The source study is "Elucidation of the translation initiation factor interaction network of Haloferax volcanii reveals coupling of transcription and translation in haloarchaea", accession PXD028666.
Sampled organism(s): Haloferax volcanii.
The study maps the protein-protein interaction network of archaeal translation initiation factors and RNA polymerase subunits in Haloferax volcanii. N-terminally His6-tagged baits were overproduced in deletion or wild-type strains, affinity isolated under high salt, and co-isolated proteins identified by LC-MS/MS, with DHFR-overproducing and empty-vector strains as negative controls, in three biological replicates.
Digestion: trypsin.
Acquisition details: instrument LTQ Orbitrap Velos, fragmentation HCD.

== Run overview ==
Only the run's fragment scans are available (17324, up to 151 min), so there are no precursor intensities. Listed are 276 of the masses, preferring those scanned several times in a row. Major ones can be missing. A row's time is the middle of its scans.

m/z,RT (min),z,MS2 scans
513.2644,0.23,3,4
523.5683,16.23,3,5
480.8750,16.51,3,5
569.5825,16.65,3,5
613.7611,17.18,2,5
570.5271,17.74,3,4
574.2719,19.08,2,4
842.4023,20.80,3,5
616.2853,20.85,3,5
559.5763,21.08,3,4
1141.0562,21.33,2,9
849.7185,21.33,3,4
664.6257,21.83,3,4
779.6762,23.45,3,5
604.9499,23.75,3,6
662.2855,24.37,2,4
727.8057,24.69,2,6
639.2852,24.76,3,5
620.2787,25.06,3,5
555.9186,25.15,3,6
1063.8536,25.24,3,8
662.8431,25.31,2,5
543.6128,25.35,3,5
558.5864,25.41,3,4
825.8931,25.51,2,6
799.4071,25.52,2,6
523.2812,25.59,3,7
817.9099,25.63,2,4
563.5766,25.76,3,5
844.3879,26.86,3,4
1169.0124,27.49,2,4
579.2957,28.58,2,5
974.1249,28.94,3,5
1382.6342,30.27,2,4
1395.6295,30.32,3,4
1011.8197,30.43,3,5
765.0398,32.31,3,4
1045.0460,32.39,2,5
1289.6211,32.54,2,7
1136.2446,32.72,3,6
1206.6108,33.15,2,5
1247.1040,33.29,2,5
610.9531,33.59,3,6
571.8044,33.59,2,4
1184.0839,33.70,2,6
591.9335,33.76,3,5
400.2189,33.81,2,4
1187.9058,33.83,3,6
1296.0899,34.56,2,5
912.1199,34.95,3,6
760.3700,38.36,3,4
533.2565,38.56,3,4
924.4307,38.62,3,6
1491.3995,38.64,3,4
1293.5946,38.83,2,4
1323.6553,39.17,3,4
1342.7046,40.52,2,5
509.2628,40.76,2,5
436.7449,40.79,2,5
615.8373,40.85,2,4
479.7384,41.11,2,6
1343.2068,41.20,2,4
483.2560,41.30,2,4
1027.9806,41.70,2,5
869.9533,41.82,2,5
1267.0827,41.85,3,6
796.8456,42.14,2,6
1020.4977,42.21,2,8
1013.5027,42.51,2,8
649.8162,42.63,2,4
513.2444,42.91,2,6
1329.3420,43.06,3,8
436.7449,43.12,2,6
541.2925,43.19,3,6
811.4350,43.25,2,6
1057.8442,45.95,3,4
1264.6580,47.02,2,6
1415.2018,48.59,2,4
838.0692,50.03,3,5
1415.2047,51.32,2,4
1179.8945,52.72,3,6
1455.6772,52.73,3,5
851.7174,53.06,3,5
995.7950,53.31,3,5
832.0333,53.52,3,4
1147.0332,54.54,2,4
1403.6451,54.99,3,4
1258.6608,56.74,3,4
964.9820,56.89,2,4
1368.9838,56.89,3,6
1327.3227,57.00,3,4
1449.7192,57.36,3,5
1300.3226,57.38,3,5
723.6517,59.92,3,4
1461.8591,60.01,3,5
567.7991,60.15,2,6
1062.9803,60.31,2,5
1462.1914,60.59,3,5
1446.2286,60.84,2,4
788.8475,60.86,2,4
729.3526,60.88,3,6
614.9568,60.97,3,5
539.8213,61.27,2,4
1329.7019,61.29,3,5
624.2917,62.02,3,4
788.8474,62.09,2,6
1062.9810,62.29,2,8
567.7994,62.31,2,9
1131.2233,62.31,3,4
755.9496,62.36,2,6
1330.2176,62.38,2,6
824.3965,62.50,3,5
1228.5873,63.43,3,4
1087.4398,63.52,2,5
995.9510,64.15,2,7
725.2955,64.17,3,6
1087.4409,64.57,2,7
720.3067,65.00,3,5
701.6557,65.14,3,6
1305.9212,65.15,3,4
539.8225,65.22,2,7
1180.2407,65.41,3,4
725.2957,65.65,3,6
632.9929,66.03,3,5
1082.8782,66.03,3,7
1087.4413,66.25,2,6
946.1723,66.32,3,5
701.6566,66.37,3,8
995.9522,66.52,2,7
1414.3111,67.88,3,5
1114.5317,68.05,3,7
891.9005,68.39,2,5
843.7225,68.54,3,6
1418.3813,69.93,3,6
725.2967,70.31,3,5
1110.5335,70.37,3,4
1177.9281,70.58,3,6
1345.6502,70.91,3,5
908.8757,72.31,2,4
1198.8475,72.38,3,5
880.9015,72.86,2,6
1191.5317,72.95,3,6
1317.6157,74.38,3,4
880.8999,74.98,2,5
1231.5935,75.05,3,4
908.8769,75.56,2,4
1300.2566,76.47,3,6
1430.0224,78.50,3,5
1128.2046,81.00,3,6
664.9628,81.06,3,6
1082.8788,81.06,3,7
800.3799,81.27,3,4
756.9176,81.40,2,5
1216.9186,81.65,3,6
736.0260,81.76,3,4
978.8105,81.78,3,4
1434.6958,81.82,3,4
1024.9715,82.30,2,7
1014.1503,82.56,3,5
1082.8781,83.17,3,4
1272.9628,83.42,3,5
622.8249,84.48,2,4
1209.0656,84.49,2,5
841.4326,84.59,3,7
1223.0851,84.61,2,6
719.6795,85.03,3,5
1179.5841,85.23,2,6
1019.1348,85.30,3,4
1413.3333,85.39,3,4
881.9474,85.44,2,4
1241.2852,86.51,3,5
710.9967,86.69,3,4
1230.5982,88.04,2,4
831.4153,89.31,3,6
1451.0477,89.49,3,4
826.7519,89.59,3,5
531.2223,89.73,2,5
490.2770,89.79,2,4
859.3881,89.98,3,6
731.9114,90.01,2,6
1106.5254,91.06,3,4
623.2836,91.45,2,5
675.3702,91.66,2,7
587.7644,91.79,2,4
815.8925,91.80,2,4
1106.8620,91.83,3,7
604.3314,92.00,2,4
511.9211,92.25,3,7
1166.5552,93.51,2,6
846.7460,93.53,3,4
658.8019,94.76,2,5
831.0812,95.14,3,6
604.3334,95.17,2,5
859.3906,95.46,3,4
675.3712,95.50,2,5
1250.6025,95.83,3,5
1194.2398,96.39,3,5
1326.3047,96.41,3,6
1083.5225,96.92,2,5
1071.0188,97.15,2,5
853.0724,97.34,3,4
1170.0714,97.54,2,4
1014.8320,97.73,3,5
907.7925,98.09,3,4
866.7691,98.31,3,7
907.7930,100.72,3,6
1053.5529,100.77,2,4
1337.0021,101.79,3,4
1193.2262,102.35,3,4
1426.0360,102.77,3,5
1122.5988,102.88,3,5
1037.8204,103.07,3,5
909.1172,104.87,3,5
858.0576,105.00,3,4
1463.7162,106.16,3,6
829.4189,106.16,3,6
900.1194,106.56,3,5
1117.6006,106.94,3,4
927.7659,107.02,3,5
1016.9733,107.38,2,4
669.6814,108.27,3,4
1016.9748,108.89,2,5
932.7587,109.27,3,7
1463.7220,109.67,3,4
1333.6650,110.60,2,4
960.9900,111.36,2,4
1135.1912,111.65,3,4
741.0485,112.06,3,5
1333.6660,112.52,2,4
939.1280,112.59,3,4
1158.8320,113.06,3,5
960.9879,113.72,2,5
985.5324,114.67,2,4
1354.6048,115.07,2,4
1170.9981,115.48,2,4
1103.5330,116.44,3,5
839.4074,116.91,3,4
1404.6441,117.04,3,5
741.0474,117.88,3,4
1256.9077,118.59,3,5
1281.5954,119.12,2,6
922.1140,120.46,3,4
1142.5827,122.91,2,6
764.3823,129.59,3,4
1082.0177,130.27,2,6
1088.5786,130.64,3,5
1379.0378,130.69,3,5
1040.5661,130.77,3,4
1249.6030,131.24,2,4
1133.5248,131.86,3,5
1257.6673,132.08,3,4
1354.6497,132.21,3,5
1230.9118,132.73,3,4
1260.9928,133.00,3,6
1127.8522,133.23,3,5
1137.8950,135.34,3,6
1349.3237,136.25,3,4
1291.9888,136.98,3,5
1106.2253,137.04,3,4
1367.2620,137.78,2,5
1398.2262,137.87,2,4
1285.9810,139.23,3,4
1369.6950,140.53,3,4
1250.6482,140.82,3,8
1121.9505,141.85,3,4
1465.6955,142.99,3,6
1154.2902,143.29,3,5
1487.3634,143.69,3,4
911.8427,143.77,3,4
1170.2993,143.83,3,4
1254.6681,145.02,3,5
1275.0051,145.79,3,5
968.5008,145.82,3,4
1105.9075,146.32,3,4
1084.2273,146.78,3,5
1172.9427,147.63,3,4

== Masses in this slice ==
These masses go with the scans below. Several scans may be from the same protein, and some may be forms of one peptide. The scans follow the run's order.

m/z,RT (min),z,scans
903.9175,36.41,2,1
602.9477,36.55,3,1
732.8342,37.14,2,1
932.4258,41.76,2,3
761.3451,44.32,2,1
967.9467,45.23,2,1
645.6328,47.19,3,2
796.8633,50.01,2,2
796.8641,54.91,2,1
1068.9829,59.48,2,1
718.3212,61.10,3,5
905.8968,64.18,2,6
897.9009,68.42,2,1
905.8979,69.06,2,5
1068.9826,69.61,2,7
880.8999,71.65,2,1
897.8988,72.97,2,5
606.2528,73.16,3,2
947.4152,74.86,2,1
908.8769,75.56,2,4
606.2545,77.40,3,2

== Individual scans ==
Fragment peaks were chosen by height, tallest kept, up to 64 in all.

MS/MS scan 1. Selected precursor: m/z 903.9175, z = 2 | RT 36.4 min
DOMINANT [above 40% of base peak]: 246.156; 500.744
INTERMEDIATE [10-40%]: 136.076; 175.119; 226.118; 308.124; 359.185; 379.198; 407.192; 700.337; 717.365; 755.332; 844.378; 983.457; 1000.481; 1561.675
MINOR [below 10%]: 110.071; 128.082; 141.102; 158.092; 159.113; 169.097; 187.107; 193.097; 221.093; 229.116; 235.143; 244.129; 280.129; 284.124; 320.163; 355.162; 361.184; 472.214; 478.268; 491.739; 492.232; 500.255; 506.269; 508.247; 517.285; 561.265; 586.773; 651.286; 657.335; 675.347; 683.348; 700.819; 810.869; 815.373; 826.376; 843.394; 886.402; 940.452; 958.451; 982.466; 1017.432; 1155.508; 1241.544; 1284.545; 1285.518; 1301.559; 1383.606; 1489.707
Possible sequences:
1. VSGYVEGDPADAERDAR [very strong, 99%]
Protein: NUDIX domain-containing protein (JK351_12485, A0A8T5C3S2)
Fragment assignments: imm(Y) 136.08 | y_1-NH3 158.09 | a_2 159.11 | b_2-H2O 169.10 | y_1 175.12 | b_2 187.11 | GY-CO internal 193.10 | GY internal 221.09 | b_3-H2O 226.12 | VE internal 229.12 | b_3 244.13 | y_2 246.16 | DPA internal 284.12 | SGY internal 308.12 | GYV internal 320.16 | PADA internal 355.16 | y_3 361.18 | a_4 379.20 | b_4 407.19 | DAER internal 472.21 | y_9-H2O²⁺ 491.74 | y_9-NH3²⁺ 492.23 | y_4-NH3 500.26 | y_9²⁺ 500.74 | y_4 517.29 | y_11²⁺ 586.77 | y_12²⁺ 651.29 | y_6-NH3 700.34 | y_13²⁺ 700.82 | y_6 717.37 | y_15²⁺ 810.87 | y_7-NH3 815.37 | b_9-H2O 886.40 | y_9-H2O 982.47 | y_9-NH3 983.46 | y_9 1000.48 | y_11-NH3 1155.51 | y_12-NH3 1284.55 | y_12 1301.56 | y_13-NH3 1383.61 | b_15 1561.68

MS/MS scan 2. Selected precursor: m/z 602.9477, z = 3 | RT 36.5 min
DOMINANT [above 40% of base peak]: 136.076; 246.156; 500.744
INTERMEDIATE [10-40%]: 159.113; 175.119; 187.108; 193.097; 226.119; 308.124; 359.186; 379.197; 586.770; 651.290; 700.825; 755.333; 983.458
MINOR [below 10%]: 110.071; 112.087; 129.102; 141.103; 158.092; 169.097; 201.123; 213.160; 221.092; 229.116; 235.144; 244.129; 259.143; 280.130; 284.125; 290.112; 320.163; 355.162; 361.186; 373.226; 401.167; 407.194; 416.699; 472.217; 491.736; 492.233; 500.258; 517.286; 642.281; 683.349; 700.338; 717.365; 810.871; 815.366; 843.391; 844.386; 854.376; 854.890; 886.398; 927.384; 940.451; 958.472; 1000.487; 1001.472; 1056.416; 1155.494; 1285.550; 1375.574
Same neutral mass as scan 1, at another charge and at about the same time. Shared peaks include scan 1's y_4, y_6, y_9, y_9²⁺, y_11²⁺, y_12²⁺, y_13²⁺ and y_15²⁺.
Possible sequences:
1. VSGYVEGDPADAERDAR [very strong, 99%]
Protein: NUDIX domain-containing protein (JK351_12485, A0A8T5C3S2)
Fragment assignments: imm(R-NH3) 112.09 | imm(Y) 136.08 | y_1-NH3 158.09 | a_2 159.11 | b_2-H2O 169.10 | y_1 175.12 | b_2 187.11 | GY-CO internal 193.10 | VE-CO internal 201.12 | GY internal 221.09 | b_3-H2O 226.12 | VE internal 229.12 | b_3 244.13 | y_2 246.16 | y_4²⁺ 259.14 | DPA internal 284.13 | SGY-H2O internal 290.11 | SGY internal 308.12 | GYV internal 320.16 | PADA internal 355.16 | y_6²⁺ 359.19 | y_3 361.19 | a_4 379.20 | VEGD internal 401.17 | b_4 407.19 | y_7²⁺ 416.70 | DAER internal 472.22 | y_9-H2O²⁺ 491.74 | y_9-NH3²⁺ 492.23 | y_4-NH3 500.26 | y_9²⁺ 500.74 | y_4 517.29 | y_11²⁺ 586.77 | y_12-H2O²⁺ 642.28 | y_12²⁺ 651.29 | y_6-NH3 700.34 | y_13²⁺ 700.83 | y_6 717.37 | y_15²⁺ 810.87 | y_7-NH3 815.37 | y_16²⁺ 854.38 | b_9-H2O 886.40 | y_9-NH3 983.46 | y_9 1000.49 | y_11-NH3 1155.49

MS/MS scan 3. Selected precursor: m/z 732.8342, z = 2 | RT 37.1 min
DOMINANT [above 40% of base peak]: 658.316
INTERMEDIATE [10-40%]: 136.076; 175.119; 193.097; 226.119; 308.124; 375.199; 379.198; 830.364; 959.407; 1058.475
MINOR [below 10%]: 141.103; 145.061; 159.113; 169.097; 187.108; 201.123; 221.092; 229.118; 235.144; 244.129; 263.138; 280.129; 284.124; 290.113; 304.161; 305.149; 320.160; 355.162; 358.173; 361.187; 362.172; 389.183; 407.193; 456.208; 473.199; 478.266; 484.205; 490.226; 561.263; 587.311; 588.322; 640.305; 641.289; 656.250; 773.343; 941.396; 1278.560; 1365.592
Relative to scan 1, this peptide measures about 342.17 Da lighter. Shared peaks include that scan's b_2, b_3, b_4 and y_1. Moved by the same mass: that scan's y_6 to 375.20 (y_3 here), y_9 to 658.32 (y_6 here), y_12 to 959.41 (y_9 here).
Possible sequences:
1. VSGYVEGDPADAER [very strong, 99%]
Protein: NUDIX domain-containing protein (JK351_12485, A0A8T5C3S2)
Fragment assignments: imm(Y) 136.08 | SG internal 145.06 | a_2 159.11 | b_2-H2O 169.10 | y_1 175.12 | b_2 187.11 | GY-CO internal 193.10 | VE-CO internal 201.12 | GY internal 221.09 | b_3-H2O 226.12 | VE internal 229.12 | YV-CO internal 235.14 | b_3 244.13 | YV internal 263.14 | DPA internal 284.12 | SGY-H2O internal 290.11 | y_2 304.16 | SGY internal 308.12 | GYV internal 320.16 | PADA internal 355.16 | y_3-NH3 358.17 | y_3 375.20 | a_4 379.20 | b_4-H2O 389.18 | b_4 407.19 | y_4-NH3 473.20 | PADAE internal 484.21 | y_4 490.23 | y_5 561.26 | y_6-H2O 640.31 | y_6-NH3 641.29 | y_6 658.32 | y_7 773.34 | y_8 830.36 | y_9-H2O 941.40 | y_9 959.41 | y_10 1058.48 | y_12 1278.56 | y_13 1365.59

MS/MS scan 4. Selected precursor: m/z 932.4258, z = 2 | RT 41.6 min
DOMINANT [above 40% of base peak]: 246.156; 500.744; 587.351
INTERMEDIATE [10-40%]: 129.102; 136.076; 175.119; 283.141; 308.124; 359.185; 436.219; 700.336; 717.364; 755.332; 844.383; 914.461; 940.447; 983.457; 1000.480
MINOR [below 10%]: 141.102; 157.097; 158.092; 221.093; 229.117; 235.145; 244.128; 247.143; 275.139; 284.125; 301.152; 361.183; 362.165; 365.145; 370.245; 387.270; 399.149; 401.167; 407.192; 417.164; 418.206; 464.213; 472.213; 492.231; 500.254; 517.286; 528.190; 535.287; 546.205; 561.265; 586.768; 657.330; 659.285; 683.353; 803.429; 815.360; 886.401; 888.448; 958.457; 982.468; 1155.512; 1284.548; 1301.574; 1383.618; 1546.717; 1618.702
Against scan 2, the neutral mass is about 57.02 Da heavier. The peaks in common include scan 2's y_1, y_2, y_3, y_4, y_6, y_9, y_9²⁺ and y_11²⁺. Moved by the same mass: scan 2's b_2 to 244.13 (b_3 here), b_3 to 301.15 (b_4 here), b_4 to 464.21 (b_5 here).
Possible sequences:
1. GVSGYVEGDPADAERDAR [very strong, 99%]
Protein: NUDIX domain-containing protein (JK351_12485, A0A8T5C3S2)
Fragment assignments: a_2 129.10 | imm(Y) 136.08 | b_2 157.10 | y_1-NH3 158.09 | y_1 175.12 | GY internal 221.09 | VE internal 229.12 | b_3 244.13 | y_2 246.16 | b_4-H2O 283.14 | DPA internal 284.13 | b_4 301.15 | SGY internal 308.12 | y_3 361.18 | EGDP internal 399.15 | VEGD internal 401.17 | VSGY internal 407.19 | a_5 436.22 | b_5 464.21 | DAER internal 472.21 | y_9-NH3²⁺ 492.23 | y_4-NH3 500.25 | y_9²⁺ 500.74 | y_4 517.29 | y_11²⁺ 586.77 | y_6-NH3 700.34 | y_6 717.36 | y_7-NH3 815.36 | y_8-NH3 886.40 | y_9-H2O 982.47 | y_9-NH3 983.46 | y_9 1000.48 | y_11-NH3 1155.51 | y_12-NH3 1284.55 | y_12 1301.57 | y_13-NH3 1383.62 | b_16 1618.70

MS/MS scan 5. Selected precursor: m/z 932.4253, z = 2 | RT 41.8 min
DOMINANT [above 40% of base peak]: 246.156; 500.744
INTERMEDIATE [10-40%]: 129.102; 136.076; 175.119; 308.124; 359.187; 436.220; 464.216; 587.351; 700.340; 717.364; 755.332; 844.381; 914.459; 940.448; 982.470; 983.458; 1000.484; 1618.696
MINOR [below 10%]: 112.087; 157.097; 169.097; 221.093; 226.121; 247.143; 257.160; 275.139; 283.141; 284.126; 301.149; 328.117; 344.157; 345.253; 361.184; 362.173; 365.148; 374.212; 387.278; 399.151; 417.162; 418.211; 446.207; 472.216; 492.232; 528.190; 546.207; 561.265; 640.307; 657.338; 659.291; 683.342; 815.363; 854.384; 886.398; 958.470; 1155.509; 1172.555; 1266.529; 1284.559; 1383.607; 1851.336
Same precursor as scan 4 and at about the same time. Shared peaks include scan 4's b_5, b_16, y_1, y_2, y_3, y_6, y_9 and y_9²⁺.
Possible sequences:
1. GVSGYVEGDPADAERDAR [strong, 90%]
Protein: NUDIX domain-containing protein (JK351_12485, A0A8T5C3S2)
Fragment assignments: imm(R-NH3) 112.09 | a_2 129.10 | imm(Y) 136.08 | b_2 157.10 | PA internal 169.10 | y_1 175.12 | GY internal 221.09 | b_3-H2O 226.12 | y_2 246.16 | b_4-H2O 283.14 | DPA internal 284.13 | b_4 301.15 | SGY internal 308.12 | y_3-NH3 344.16 | y_3 361.18 | EGDP internal 399.15 | a_5 436.22 | b_5-H2O 446.21 | b_5 464.22 | DAER internal 472.22 | y_9-NH3²⁺ 492.23 | y_9²⁺ 500.74 | PADAER internal 640.31 | y_6-NH3 700.34 | y_6 717.36 | y_7-NH3 815.36 | y_16²⁺ 854.38 | y_8-NH3 886.40 | y_9-H2O 982.47 | y_9-NH3 983.46 | y_9 1000.48 | y_11-NH3 1155.51 | y_12-NH3 1284.56 | y_13-NH3 1383.61 | b_16 1618.70

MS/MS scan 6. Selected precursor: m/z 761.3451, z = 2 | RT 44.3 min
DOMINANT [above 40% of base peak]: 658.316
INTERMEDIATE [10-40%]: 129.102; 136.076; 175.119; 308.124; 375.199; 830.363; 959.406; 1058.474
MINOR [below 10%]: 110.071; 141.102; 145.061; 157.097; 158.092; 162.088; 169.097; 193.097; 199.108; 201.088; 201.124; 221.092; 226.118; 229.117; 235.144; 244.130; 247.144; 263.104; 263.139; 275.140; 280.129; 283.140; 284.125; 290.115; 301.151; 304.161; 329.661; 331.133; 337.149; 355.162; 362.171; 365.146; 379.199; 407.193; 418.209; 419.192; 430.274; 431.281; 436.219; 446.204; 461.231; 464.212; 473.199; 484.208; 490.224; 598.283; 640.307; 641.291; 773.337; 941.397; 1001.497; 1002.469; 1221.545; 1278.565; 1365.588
Relative to scan 3, this peptide measures about 57.02 Da heavier. Recurring here: scan 3's y_4, y_6, y_7, y_8, y_9, y_10, y_12 and y_13. Shifted by that mass: that scan's b_2 to 244.13 (b_3 here), b_3 to 301.15 (b_4 here), b_4 to 464.21 (b_5 here).
Possible sequences:
1. GVSGYVEGDPADAER [very strong, 99%]
Protein: NUDIX domain-containing protein (JK351_12485, A0A8T5C3S2)
Fragment assignments: a_2 129.10 | imm(Y) 136.08 | PA-CO internal 141.10 | SG internal 145.06 | b_2 157.10 | y_1-NH3 158.09 | PA internal 169.10 | y_1 175.12 | GY-CO internal 193.10 | AE internal 201.09 | VE-CO internal 201.12 | GY internal 221.09 | b_3-H2O 226.12 | VE internal 229.12 | YV-CO internal 235.14 | b_3 244.13 | YV internal 263.14 | b_4-H2O 283.14 | DPA internal 284.13 | SGY-H2O internal 290.12 | b_4 301.15 | y_2 304.16 | SGY internal 308.12 | PADA internal 355.16 | y_3 375.20 | VSGY internal 407.19 | a_5 436.22 | b_5-H2O 446.20 | b_5 464.21 | y_4-NH3 473.20 | y_4 490.22 | y_6-H2O 640.31 | y_6-NH3 641.29 | y_6 658.32 | y_7 773.34 | y_8 830.36 | y_9-H2O 941.40 | y_9 959.41 | y_10 1058.47 | y_11 1221.55 | y_12 1278.57 | y_13 1365.59

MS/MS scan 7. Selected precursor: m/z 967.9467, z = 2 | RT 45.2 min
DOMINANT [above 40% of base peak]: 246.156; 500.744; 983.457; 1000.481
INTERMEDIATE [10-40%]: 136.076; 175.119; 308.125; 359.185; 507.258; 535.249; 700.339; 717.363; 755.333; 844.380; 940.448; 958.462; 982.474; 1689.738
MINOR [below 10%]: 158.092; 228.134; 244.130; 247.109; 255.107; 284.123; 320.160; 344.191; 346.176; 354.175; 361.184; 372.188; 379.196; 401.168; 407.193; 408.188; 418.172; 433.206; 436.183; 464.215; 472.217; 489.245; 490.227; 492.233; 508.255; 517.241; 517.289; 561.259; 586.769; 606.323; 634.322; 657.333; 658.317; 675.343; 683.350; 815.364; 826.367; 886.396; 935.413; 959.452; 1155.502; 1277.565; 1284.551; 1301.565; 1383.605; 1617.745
Against scan 4, the neutral mass is about 71.04 Da heavier. Shared peaks include that scan's y_2, y_3, y_4, y_6, y_9, y_9²⁺, y_11²⁺ and y_12. Moved by the same mass: that scan's b_2 to 228.13 (b_3 here), b_4 to 372.19 (b_5 here), b_5 to 535.25 (b_6 here), b_16 to 1689.74 (b_17 here).
Possible sequences:
1. AGVSGYVEGDPADAERDAR [very strong, 99%]
Protein: NUDIX domain-containing protein (JK351_12485, A0A8T5C3S2)
Fragment assignments: imm(Y) 136.08 | y_1-NH3 158.09 | y_1 175.12 | b_3 228.13 | GVS internal 244.13 | y_2 246.16 | DPA internal 284.12 | SGY internal 308.13 | GYV internal 320.16 | a_5 344.19 | b_5-H2O 354.18 | y_3 361.18 | b_5 372.19 | VEGD internal 401.17 | VSGY internal 407.19 | DAER internal 472.22 | y_9-NH3²⁺ 492.23 | y_9²⁺ 500.74 | a_6 507.26 | b_6-H2O 517.24 | y_4 517.29 | b_6 535.25 | y_11²⁺ 586.77 | a_7 606.32 | b_7 634.32 | y_6-NH3 700.34 | y_6 717.36 | y_7-NH3 815.36 | y_8-NH3 886.40 | b_10 935.41 | y_9-H2O 982.47 | y_9-NH3 983.46 | y_9 1000.48 | y_11-NH3 1155.50 | y_12-NH3 1284.55 | y_12 1301.57 | y_13-NH3 1383.61 | b_17 1689.74

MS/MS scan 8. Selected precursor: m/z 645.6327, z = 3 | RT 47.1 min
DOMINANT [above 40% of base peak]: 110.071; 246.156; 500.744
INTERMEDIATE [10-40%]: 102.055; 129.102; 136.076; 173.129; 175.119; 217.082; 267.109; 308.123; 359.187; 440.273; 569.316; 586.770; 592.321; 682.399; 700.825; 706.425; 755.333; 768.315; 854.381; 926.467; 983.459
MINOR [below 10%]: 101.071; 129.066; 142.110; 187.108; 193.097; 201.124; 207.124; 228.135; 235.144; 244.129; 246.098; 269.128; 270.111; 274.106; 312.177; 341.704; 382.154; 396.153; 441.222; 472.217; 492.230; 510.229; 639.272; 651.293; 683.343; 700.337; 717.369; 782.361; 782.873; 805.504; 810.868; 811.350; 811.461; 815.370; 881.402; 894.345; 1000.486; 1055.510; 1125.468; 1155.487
The same neutral mass as scan 7, in a different charge state, but 2 min later. Shared peaks include scan 7's b_3, y_1, y_2, y_6, y_9, y_9²⁺ and y_11²⁺.
Possible sequences:
1. AGVSGYVEGDPADAERDAR [very strong, 99%]
Protein: NUDIX domain-containing protein (JK351_12485, A0A8T5C3S2)
Fragment assignments: a_2 101.07 | imm(E) 102.06 | b_2 129.07 | imm(Y) 136.08 | y_1 175.12 | VS internal 187.11 | b_3 228.14 | GVS internal 244.13 | y_2 246.16 | GDP internal 270.11 | SGY internal 308.12 | y_6²⁺ 359.19 | DAER internal 472.22 | y_9-NH3²⁺ 492.23 | y_9²⁺ 500.74 | y_11²⁺ 586.77 | y_12²⁺ 651.29 | y_6-NH3 700.34 | y_13²⁺ 700.83 | y_6 717.37 | y_14²⁺ 782.36 | y_15²⁺ 810.87 | y_7-NH3 815.37 | y_16²⁺ 854.38 | y_9-NH3 983.46 | y_9 1000.49

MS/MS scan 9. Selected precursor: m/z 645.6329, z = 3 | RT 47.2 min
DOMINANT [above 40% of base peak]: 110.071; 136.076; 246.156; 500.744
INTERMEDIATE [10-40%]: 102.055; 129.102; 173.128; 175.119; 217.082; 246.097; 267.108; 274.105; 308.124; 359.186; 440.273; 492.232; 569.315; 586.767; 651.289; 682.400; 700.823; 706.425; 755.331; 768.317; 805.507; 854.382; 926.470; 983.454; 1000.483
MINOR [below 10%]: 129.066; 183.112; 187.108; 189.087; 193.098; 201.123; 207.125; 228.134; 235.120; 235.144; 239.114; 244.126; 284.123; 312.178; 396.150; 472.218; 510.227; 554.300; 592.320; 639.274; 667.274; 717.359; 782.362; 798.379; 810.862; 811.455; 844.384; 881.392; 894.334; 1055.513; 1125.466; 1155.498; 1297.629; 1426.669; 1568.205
The same precursor as scan 8 and at about the same time. Shared peaks include that scan's y_9, y_9²⁺, y_11²⁺, y_12²⁺, y_13²⁺, y_14²⁺, y_15²⁺ and y_16²⁺.
Possible sequences:
1. AGVSGYVEGDPADAERDAR [very strong, 99%]
Protein: NUDIX domain-containing protein (JK351_12485, A0A8T5C3S2)
Fragment assignments: imm(E) 102.06 | b_2 129.07 | imm(Y) 136.08 | y_1 175.12 | VS internal 187.11 | b_3 228.13 | y_2 246.16 | DPA internal 284.12 | SGY internal 308.12 | y_6²⁺ 359.19 | DAER internal 472.22 | y_9-NH3²⁺ 492.23 | y_9²⁺ 500.74 | y_11²⁺ 586.77 | y_12²⁺ 651.29 | y_13²⁺ 700.82 | y_6 717.36 | y_14²⁺ 782.36 | y_15²⁺ 810.86 | y_16²⁺ 854.38 | y_9-NH3 983.45 | y_9 1000.48 | y_11-NH3 1155.50

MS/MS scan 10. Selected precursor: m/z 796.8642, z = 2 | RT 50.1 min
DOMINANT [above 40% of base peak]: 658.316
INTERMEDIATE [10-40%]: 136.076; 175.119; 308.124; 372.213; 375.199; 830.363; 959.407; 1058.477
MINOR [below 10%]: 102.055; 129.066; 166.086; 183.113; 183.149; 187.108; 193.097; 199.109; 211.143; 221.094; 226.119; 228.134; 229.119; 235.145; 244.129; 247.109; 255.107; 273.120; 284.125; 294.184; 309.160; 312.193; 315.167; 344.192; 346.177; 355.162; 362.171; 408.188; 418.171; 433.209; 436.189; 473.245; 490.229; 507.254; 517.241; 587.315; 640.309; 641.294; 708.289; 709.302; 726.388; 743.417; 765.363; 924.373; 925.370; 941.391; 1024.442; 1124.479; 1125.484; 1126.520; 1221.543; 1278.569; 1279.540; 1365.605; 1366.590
Compared with scan 6, the neutral mass is about 71.04 Da heavier. Shared peaks include that scan's y_4, y_6, y_8, y_9, y_10, y_11, y_12 and y_13. Shifted by that mass: that scan's b_2 to 228.13 (b_3 here), b_3 to 315.17 (b_4 here).
Possible sequences:
1. AGVSGYVEGDPADAER [very strong, 99%]
Protein: NUDIX domain-containing protein (JK351_12485, A0A8T5C3S2)
Fragment assignments: imm(E) 102.06 | b_2 129.07 | imm(Y) 136.08 | y_1 175.12 | VS internal 187.11 | GY-CO internal 193.10 | GY internal 221.09 | GVS-H2O internal 226.12 | b_3 228.13 | VE internal 229.12 | GVS internal 244.13 | DPA internal 284.13 | SGY internal 308.12 | b_4 315.17 | PADA internal 355.16 | y_3 375.20 | y_4 490.23 | b_6-H2O 517.24 | y_6-H2O 640.31 | y_6-NH3 641.29 | y_6 658.32 | y_8 830.36 | y_9-H2O 941.39 | y_9 959.41 | y_10 1058.48 | y_11 1221.54 | y_12 1278.57 | y_13 1365.61

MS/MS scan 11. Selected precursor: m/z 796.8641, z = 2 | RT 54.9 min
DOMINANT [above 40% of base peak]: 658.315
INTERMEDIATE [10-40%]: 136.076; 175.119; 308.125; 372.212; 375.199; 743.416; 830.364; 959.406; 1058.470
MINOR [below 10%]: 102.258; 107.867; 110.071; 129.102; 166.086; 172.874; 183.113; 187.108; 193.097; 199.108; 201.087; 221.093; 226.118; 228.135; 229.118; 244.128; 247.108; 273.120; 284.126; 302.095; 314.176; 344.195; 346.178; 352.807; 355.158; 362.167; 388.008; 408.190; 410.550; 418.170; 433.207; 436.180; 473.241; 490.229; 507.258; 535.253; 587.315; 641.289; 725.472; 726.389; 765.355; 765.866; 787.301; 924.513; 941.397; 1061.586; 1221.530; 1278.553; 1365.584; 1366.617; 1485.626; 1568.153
Same precursor as scan 10, but 5 min later. The peaks in common include scan 10's y_4, y_6, y_8, y_9, y_10, y_11, y_12 and y_13.
Possible sequences:
1. AGVSGYVEGDPADAER [very strong, 99%]
Protein: NUDIX domain-containing protein (JK351_12485, A0A8T5C3S2)
Fragment assignments: imm(Y) 136.08 | y_1 175.12 | VS internal 187.11 | GY-CO internal 193.10 | AE internal 201.09 | GY internal 221.09 | GVS-H2O internal 226.12 | b_3 228.14 | VE internal 229.12 | GVS internal 244.13 | DPA internal 284.13 | SGY internal 308.13 | y_3 375.20 | y_4 490.23 | a_6 507.26 | b_6 535.25 | y_6-NH3 641.29 | y_6 658.32 | y_8 830.36 | y_9-H2O 941.40 | y_9 959.41 | y_10 1058.47 | y_11 1221.53 | y_12 1278.55 | y_13 1365.58

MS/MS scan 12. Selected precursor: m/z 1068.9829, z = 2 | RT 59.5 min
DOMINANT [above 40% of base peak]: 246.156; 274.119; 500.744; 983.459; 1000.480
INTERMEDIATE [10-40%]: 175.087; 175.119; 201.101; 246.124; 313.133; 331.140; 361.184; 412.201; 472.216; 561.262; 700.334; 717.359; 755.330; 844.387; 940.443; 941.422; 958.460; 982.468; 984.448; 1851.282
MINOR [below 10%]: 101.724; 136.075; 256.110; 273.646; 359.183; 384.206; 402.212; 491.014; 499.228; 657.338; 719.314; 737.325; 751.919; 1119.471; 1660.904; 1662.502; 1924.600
Possible sequences:
1. W(ox)AGVSGYVEGDPADAERDAR [weak, 40%]
Protein: NUDIX domain-containing protein (JK351_12485, A0A8T5C3S2), if the peptide is right
Fragment assignments: imm(Y) 136.08 | a_1 175.09 | y_1 175.12 | a_2 246.12 | y_2 246.16 | b_2-H2O 256.11 | b_2 274.12 | b_3-H2O 313.13 | b_3 331.14 | y_3 361.18 | b_4-H2O 412.20 | DAER internal 472.22 | b_5-H2O 499.23 | y_6-NH3 700.33 | y_6 717.36 | b_7-H2O 719.31 | b_7 737.33 | y_9-H2O 982.47 | y_9-NH3 983.46 | y_9 1000.48 | b_11-H2O 1119.47

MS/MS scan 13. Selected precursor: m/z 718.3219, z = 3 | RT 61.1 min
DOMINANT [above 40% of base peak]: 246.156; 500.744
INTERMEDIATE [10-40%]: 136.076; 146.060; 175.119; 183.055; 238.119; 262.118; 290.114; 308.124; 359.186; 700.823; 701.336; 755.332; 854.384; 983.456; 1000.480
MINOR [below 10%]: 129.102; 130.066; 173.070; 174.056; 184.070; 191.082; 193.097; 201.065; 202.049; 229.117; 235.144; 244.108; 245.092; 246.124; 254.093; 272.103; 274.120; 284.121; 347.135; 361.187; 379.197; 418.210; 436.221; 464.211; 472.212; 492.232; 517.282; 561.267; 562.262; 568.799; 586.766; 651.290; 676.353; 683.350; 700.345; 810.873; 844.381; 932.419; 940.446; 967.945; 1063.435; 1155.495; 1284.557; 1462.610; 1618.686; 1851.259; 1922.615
Relative to scan 7, this peptide measures about 218.07 Da heavier. Recurring here: scan 7's y_1, y_2, y_3, y_4, y_9, y_9²⁺ and y_11²⁺.
Possible sequences:
1. W(diox)AGVSGYVEGDPADAERDAR [strong, 90%]
Protein: NUDIX domain-containing protein (JK351_12485, A0A8T5C3S2)
Fragment assignments: imm(Y) 136.08 | y_1 175.12 | a_1 191.08 | VE internal 229.12 | y_2 246.16 | a_2 262.12 | b_2-H2O 272.10 | b_2 290.11 | SGY internal 308.12 | b_3 347.14 | y_6²⁺ 359.19 | y_3 361.19 | DAER internal 472.21 | y_9-NH3²⁺ 492.23 | y_9²⁺ 500.74 | y_4 517.28 | y_11²⁺ 586.77 | y_12²⁺ 651.29 | y_13²⁺ 700.82 | y_15²⁺ 810.87 | y_16²⁺ 854.38 | y_18²⁺ 932.42 | y_19²⁺ 967.95 | y_9-NH3 983.46 | y_9 1000.48 | y_11-NH3 1155.50

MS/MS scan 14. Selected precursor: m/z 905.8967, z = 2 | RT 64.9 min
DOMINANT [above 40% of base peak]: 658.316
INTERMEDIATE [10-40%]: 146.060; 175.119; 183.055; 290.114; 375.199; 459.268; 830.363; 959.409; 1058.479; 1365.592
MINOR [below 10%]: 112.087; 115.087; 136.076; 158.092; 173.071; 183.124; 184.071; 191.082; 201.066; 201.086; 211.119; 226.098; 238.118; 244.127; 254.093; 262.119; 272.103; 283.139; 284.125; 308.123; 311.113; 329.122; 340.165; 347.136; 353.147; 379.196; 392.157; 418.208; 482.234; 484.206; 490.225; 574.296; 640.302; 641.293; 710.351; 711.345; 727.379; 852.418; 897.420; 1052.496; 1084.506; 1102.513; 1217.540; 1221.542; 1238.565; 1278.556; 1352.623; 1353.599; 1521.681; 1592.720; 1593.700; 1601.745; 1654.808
Against scan 13, the neutral mass is about 342.17 Da lighter. The peaks in common include that scan's b_2, b_3 and y_1. Moved by the same mass: that scan's y_9 to 658.32 (y_6 here).
Possible sequences:
1. W(diox)AGVSGYVEGDPADAER [strong, 90%]
Protein: NUDIX domain-containing protein (JK351_12485, A0A8T5C3S2)
Fragment assignments: imm(R-NH3) 112.09 | imm(Y) 136.08 | y_1-NH3 158.09 | y_1 175.12 | a_1 191.08 | AE internal 201.09 | GVS internal 244.13 | a_2 262.12 | b_2-H2O 272.10 | DPA internal 284.13 | b_2 290.11 | SGY internal 308.12 | b_3-H2O 329.12 | b_3 347.14 | y_3 375.20 | PADAE internal 484.21 | y_4 490.23 | y_6-H2O 640.30 | y_6-NH3 641.29 | y_6 658.32 | y_8 830.36 | y_9 959.41 | y_10 1058.48 | y_11 1221.54 | y_12 1278.56 | y_13 1365.59 | y_15 1521.68 | y_16 1592.72

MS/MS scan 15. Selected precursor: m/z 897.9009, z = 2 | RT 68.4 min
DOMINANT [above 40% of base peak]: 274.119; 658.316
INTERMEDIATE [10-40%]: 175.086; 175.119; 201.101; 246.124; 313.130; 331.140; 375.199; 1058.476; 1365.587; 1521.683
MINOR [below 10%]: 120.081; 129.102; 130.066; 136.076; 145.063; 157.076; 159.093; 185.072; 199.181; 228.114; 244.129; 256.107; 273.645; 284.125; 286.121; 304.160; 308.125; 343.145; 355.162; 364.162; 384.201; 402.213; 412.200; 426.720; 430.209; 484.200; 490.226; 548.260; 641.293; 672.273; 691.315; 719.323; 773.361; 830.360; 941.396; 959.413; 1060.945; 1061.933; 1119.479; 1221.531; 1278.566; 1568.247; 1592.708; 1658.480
Relative to scan 14, the neutral mass is about 15.99 Da lighter. Shared peaks include that scan's y_8, y_9, y_10, y_11, y_12, y_13, y_15 and y_16. Moved by the same mass: that scan's b_2 to 274.12, b_3 to 331.14.
Possible sequences:
1. W(ox)AGVSGYVEGDPADAER [strong, 90%]
Protein: NUDIX domain-containing protein (JK351_12485, A0A8T5C3S2)
Fragment assignments: imm(Y) 136.08 | imm(W) 159.09 | a_1 175.09 | y_1 175.12 | GVS internal 244.13 | a_2 246.12 | b_2-H2O 256.11 | b_2 274.12 | DPA internal 284.13 | y_2 304.16 | SGY internal 308.13 | b_3-H2O 313.13 | b_3 331.14 | PADA internal 355.16 | y_3 375.20 | a_4 402.21 | b_4-H2O 412.20 | b_4 430.21 | PADAE internal 484.20 | y_4 490.23 | y_6-NH3 641.29 | y_6 658.32 | y_8 830.36 | y_9-H2O 941.40 | y_9 959.41 | y_10 1058.48 | b_11-H2O 1119.48 | y_11 1221.53 | y_12 1278.57 | y_13 1365.59 | y_15 1521.68 | y_16 1592.71

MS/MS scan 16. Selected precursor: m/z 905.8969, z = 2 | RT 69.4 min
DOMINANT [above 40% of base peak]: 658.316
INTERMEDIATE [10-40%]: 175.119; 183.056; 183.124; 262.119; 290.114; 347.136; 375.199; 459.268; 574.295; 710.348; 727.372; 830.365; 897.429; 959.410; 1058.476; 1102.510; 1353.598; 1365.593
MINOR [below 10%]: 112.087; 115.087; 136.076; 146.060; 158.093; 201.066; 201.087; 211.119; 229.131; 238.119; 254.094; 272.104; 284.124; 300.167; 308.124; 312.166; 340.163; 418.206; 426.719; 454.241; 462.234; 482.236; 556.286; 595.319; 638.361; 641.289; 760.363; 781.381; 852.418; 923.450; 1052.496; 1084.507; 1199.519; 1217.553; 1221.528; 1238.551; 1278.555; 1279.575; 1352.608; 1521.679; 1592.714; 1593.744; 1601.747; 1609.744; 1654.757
Same precursor as scan 14, but 5 min later. Shared peaks include scan 14's y_8, y_9, y_10, y_11, y_12, y_13, y_15 and y_16.
Possible sequences:
1. W(diox)AGVSGYVEGDPADAER [strong, 90%]
Protein: NUDIX domain-containing protein (JK351_12485, A0A8T5C3S2)
Fragment assignments: imm(R-NH3) 112.09 | imm(Y) 136.08 | y_1-NH3 158.09 | y_1 175.12 | AE internal 201.09 | a_2 262.12 | b_2-H2O 272.10 | DPA internal 284.12 | b_2 290.11 | SGY internal 308.12 | b_3 347.14 | y_3 375.20 | y_6-NH3 641.29 | y_6 658.32 | y_8 830.37 | y_9 959.41 | y_10 1058.48 | y_11 1221.53 | y_12 1278.56 | y_13 1365.59 | y_15 1521.68 | y_16 1592.71

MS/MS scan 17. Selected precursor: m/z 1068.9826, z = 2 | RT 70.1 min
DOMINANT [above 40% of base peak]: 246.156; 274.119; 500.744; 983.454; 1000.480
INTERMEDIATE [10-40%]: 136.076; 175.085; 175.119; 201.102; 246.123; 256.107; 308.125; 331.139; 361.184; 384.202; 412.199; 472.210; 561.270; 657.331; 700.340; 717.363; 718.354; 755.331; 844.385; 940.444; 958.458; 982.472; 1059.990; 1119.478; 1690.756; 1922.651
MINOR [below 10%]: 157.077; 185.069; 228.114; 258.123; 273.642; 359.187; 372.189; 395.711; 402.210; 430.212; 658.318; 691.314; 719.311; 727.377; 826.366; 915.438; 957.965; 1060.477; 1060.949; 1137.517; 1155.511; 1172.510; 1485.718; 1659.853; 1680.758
Possible sequences:
1. W(ox)AGVSGYVEGDPADAERDAR [weak, 40%]
Protein: NUDIX domain-containing protein (JK351_12485, A0A8T5C3S2), if the peptide is right
Fragment assignments: imm(Y) 136.08 | a_1 175.09 | y_1 175.12 | a_2 246.12 | y_2 246.16 | b_2-H2O 256.11 | b_2 274.12 | SGY internal 308.13 | b_3 331.14 | y_3 361.18 | b_4-H2O 412.20 | b_4 430.21 | y_6-NH3 700.34 | y_6 717.36 | b_7-H2O 719.31 | y_9-H2O 982.47 | y_9-NH3 983.45 | y_9 1000.48 | parent-NH3²⁺ 1060.48 | b_11-H2O 1119.48 | y_11-NH3 1155.51

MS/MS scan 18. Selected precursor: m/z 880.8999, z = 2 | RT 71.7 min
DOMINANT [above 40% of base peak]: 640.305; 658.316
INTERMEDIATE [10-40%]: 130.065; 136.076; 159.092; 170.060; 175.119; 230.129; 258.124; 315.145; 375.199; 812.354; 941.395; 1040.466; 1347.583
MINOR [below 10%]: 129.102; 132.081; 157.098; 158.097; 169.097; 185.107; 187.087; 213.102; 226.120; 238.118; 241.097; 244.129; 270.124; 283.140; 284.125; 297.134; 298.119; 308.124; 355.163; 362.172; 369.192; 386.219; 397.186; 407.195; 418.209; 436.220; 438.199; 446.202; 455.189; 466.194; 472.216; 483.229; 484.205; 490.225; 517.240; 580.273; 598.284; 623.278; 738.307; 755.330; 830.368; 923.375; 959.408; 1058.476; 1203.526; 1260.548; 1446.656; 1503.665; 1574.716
Against scan 10, this peptide measures about 168.07 Da heavier. Recurring here: scan 10's y_1 and y_3. Shifted by that mass: scan 10's y_12 to 1446.66 (y_14 here).
Possible sequences:
1. WAGVSGYVEGDPAD(-h2o)AER [strong, 85%]
Protein: NUDIX domain-containing protein (JK351_12485, A0A8T5C3S2)
Fragment assignments: GV-CO internal 129.10 | imm(Y) 136.08 | GV internal 157.10 | imm(W) 159.09 | PA internal 169.10 | y_1 175.12 | GVS-H2O internal 226.12 | a_2 230.13 | GVS internal 244.13 | b_2 258.12 | DPA internal 284.13 | b_3-H2O 297.13 | SGY internal 308.12 | b_3 315.15 | y_3 375.20 | VSGY internal 407.20 | y_4-NH3 455.19 | PAD(-h2o)AE internal 466.19 | y_4 472.22 | y_6-NH3 623.28 | y_6 640.31 | y_7-NH3 738.31 | y_7 755.33 | y_8 812.35 | y_9 941.40 | y_10 1040.47 | y_11 1203.53 | y_12 1260.55 | y_13 1347.58 | y_14 1446.66 | y_15 1503.67 | y_16 1574.72

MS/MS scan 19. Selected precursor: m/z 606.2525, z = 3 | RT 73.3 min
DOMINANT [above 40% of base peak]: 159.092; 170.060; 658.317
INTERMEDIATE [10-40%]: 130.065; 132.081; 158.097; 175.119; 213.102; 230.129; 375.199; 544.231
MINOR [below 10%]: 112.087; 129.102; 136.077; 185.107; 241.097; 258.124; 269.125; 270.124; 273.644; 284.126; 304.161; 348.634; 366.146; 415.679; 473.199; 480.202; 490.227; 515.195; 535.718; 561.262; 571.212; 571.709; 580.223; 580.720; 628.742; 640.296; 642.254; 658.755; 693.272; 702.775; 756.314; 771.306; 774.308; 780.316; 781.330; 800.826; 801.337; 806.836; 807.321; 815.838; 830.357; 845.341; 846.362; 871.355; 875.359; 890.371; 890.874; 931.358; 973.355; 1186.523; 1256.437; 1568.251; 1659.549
Against scan 16, the neutral mass is about 5.96 Da heavier. The peaks in common include that scan's y_1, y_3, y_6 and y_8.
Possible sequences:
1. WAGVSGYVEGDPADAER with a calcium ion in place of two protons (+37.947 Da) (unlocalised) [strong, 90%]
Protein: NUDIX domain-containing protein (JK351_12485, A0A8T5C3S2)
Fragment assignments: imm(R-NH3) 112.09 | imm(Y) 136.08 | imm(W) 159.09 | y_1 175.12 | a_2 230.13 | b_2 258.12 | DPA internal 284.13 | y_2 304.16 | y_3 375.20 | y_4-NH3 473.20 | y_4 490.23 | y_5-NH3 544.23 | y_5 561.26 | y_6 658.32 | y_12²⁺ 658.76 | y_13-H2O²⁺ 693.27 | y_7-NH3 756.31 | y_15-H2O²⁺ 771.31 | y_15²⁺ 780.32 | y_16-H2O²⁺ 806.84 | y_16-NH3²⁺ 807.32 | y_16²⁺ 815.84 | y_8 830.36

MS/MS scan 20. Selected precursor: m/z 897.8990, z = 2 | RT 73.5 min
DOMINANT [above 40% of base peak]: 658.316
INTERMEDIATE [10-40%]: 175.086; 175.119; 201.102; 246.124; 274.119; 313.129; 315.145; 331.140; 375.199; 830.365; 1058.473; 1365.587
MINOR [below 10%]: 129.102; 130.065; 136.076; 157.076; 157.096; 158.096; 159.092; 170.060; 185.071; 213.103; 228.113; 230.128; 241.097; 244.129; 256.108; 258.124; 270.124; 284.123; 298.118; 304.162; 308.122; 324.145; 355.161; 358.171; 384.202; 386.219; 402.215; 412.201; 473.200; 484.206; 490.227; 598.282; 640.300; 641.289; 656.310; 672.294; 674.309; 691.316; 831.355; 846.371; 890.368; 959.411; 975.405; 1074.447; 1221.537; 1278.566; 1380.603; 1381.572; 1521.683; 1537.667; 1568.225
Same precursor as scan 15, but 5 min later. Recurring here: scan 15's y_6, y_8, y_9, y_10, y_11, y_12, y_13 and y_15.
Possible sequences:
1. W(ox)AGVSGYVEGDPADAER [moderate, 65%]
Protein: NUDIX domain-containing protein (JK351_12485, A0A8T5C3S2), if the peptide is right
Fragment assignments: GV-CO internal 129.10 | imm(Y) 136.08 | GV internal 157.10 | imm(W) 159.09 | a_1 175.09 | y_1 175.12 | GVS internal 244.13 | a_2 246.12 | b_2-H2O 256.11 | b_2 274.12 | DPA internal 284.12 | y_2 304.16 | SGY internal 308.12 | b_3-H2O 313.13 | b_3 331.14 | PADA internal 355.16 | y_3-NH3 358.17 | y_3 375.20 | b_4-H2O 412.20 | y_4-NH3 473.20 | PADAE internal 484.21 | y_4 490.23 | y_6-H2O 640.30 | y_6-NH3 641.29 | y_6 658.32 | y_8 830.37 | y_9 959.41 | y_10 1058.47 | y_11 1221.54 | y_12 1278.57 | y_13 1365.59 | y_15 1521.68

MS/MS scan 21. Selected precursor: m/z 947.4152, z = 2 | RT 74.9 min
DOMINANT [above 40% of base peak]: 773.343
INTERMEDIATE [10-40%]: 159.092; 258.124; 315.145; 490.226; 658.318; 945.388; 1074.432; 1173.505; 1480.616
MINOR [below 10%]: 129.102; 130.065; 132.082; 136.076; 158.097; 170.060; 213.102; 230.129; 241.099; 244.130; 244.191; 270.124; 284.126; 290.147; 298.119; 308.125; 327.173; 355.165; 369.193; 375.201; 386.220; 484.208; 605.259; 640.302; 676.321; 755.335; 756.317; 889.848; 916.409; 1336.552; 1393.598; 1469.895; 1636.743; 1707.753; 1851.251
Against scan 18, this peptide measures about 133.03 Da heavier. Shared peaks include that scan's b_2 and b_3. Shifted by that mass: scan 18's y_4 to 605.26 (y_5 here), y_6 to 773.34 (y_7 here), y_8 to 945.39 (y_9 here), y_9 to 1074.43 (y_10 here), y_10 to 1173.51 (y_11 here).
Possible sequences:
1. WAGVSGYVEGDPADAERD [very strong, 99%]
Protein: NUDIX domain-containing protein (JK351_12485, A0A8T5C3S2)
Fragment assignments: imm(Y) 136.08 | imm(W) 159.09 | a_2 230.13 | GVS internal 244.13 | b_2 258.12 | DPA internal 284.13 | y_2 290.15 | SGY internal 308.13 | b_3 315.15 | PADA internal 355.17 | PADAE internal 484.21 | y_4 490.23 | y_5 605.26 | PADAER internal 640.30 | y_7-H2O 755.34 | y_7-NH3 756.32 | y_7 773.34 | y_9 945.39 | y_10 1074.43 | y_11 1173.51 | y_12 1336.55 | y_13 1393.60 | y_14 1480.62 | y_17 1707.75

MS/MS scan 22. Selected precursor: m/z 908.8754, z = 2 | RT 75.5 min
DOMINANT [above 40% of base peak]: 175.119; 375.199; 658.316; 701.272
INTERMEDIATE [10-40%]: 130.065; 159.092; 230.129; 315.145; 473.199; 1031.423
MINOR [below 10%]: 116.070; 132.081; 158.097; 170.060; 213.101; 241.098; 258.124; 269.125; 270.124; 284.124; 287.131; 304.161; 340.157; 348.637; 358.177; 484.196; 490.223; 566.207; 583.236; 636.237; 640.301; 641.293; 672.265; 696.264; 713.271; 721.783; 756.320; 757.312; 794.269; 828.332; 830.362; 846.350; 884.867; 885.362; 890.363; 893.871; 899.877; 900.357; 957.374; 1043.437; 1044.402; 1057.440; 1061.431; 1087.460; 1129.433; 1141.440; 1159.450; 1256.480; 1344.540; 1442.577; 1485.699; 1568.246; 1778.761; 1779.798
The same neutral mass as scan 19, at another charge, but 2 min later. Recurring here: that scan's b_2, y_1, y_2, y_3, y_4, y_6 and y_8.
Possible sequences:
1. WAGVSGYVEGDPADAER + a calcium ion in place of two protons (+37.947 Da) (site open) [strong, 90%]
Protein: NUDIX domain-containing protein (JK351_12485, A0A8T5C3S2)
Fragment assignments: imm(W) 159.09 | y_1 175.12 | a_2 230.13 | b_2 258.12 | DPA internal 284.12 | y_2-NH3 287.13 | y_2 304.16 | b_3 315.15 | y_3-NH3 358.18 | y_3 375.20 | y_4-NH3 473.20 | y_4 490.22 | y_6-H2O 640.30 | y_6-NH3 641.29 | y_6 658.32 | y_7-NH3 756.32 | y_8 830.36 | parent-H2O²⁺ 899.88 | parent-NH3²⁺ 900.36 | b_10 1044.40 | b_11-H2O 1141.44 | b_11 1159.45 | b_12 1256.48

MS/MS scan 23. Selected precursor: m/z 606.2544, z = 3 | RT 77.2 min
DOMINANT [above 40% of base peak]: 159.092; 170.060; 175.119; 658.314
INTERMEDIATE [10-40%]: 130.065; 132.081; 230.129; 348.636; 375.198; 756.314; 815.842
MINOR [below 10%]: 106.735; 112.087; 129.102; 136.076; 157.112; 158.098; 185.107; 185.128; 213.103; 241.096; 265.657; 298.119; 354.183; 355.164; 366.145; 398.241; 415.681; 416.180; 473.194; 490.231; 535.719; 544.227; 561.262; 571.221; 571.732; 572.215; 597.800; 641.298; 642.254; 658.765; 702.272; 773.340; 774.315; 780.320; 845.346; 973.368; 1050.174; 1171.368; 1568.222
The same neutral mass as scan 22, in a different charge state, but 2 min later. Recurring here: that scan's y_1, y_3, y_4 and y_6.
Possible sequences:
1. WAGVSGYVEGDPADAER with a calcium ion in place of two protons (+37.947 Da); the site is not settled [strong, 90%]
Protein: NUDIX domain-containing protein (JK351_12485, A0A8T5C3S2)
Fragment assignments: imm(R-NH3) 112.09 | imm(Y) 136.08 | imm(W) 159.09 | y_1 175.12 | a_2 230.13 | PADA internal 355.16 | y_3 375.20 | y_8²⁺ 415.68 | y_4-NH3 473.19 | y_4 490.23 | y_16³⁺ 544.23 | y_5 561.26 | y_6-NH3 641.30 | y_6 658.31 | y_12²⁺ 658.77 | y_13²⁺ 702.27 | y_7-NH3 756.31 | y_7 773.34 | y_15²⁺ 780.32 | y_16²⁺ 815.84

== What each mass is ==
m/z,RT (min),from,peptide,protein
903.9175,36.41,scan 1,VSGYVEGDPADAERDAR,NUDIX domain-containing protein (A0A8T5C3S2)
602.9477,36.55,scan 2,VSGYVEGDPADAERDAR,NUDIX domain-containing protein (A0A8T5C3S2)
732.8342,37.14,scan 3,VSGYVEGDPADAER,NUDIX domain-containing protein (A0A8T5C3S2)
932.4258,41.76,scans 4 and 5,GVSGYVEGDPADAERDAR,NUDIX domain-containing protein (A0A8T5C3S2)
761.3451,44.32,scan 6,GVSGYVEGDPADAER,NUDIX domain-containing protein (A0A8T5C3S2)
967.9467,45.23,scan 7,AGVSGYVEGDPADAERDAR,NUDIX domain-containing protein (A0A8T5C3S2)
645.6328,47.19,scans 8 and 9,AGVSGYVEGDPADAERDAR,NUDIX domain-containing protein (A0A8T5C3S2)
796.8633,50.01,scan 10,AGVSGYVEGDPADAER,NUDIX domain-containing protein (A0A8T5C3S2)
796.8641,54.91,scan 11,AGVSGYVEGDPADAER,NUDIX domain-containing protein (A0A8T5C3S2)
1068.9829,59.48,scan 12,W(ox)AGVSGYVEGDPADAERDAR (only a guess),"NUDIX domain-containing protein (A0A8T5C3S2), if the peptide is right"
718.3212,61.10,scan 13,W(diox)AGVSGYVEGDPADAERDAR,NUDIX domain-containing protein (A0A8T5C3S2)
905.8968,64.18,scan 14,W(diox)AGVSGYVEGDPADAER,NUDIX domain-containing protein (A0A8T5C3S2)
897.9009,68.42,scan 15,W(ox)AGVSGYVEGDPADAER,NUDIX domain-containing protein (A0A8T5C3S2)
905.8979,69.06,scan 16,W(diox)AGVSGYVEGDPADAER,NUDIX domain-containing protein (A0A8T5C3S2)
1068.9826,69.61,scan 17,W(ox)AGVSGYVEGDPADAERDAR (only a guess),"NUDIX domain-containing protein (A0A8T5C3S2), if the peptide is right"
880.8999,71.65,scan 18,WAGVSGYVEGDPAD(-h2o)AER,NUDIX domain-containing protein (A0A8T5C3S2)
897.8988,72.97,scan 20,W(ox)AGVSGYVEGDPADAER (uncertain),"NUDIX domain-containing protein (A0A8T5C3S2), if the peptide is right"
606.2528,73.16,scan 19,WAGVSGYVEGDPADAER with a calcium ion in place of two protons (+37.947 Da) (unlocalised),NUDIX domain-containing protein (A0A8T5C3S2)
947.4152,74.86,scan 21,WAGVSGYVEGDPADAERD,NUDIX domain-containing protein (A0A8T5C3S2)
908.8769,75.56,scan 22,WAGVSGYVEGDPADAER + a calcium ion in place of two protons (+37.947 Da) (site open),NUDIX domain-containing protein (A0A8T5C3S2)
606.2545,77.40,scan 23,WAGVSGYVEGDPADAER with a calcium ion in place of two protons (+37.947 Da); the site is not settled,NUDIX domain-containing protein (A0A8T5C3S2)

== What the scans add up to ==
- Scans 1, 2, 3, 4, 5, 6, 7, 8, 9, 10, 11, 13, 14, 15, 16, 18, 19, 21, 22 and 23: 9 peptides of NUDIX domain-containing protein (JK351_12485, A0A8T5C3S2). These scans cover residues 31-50 of its 413 residues. Scans 12, 17 and 20 may belong here too.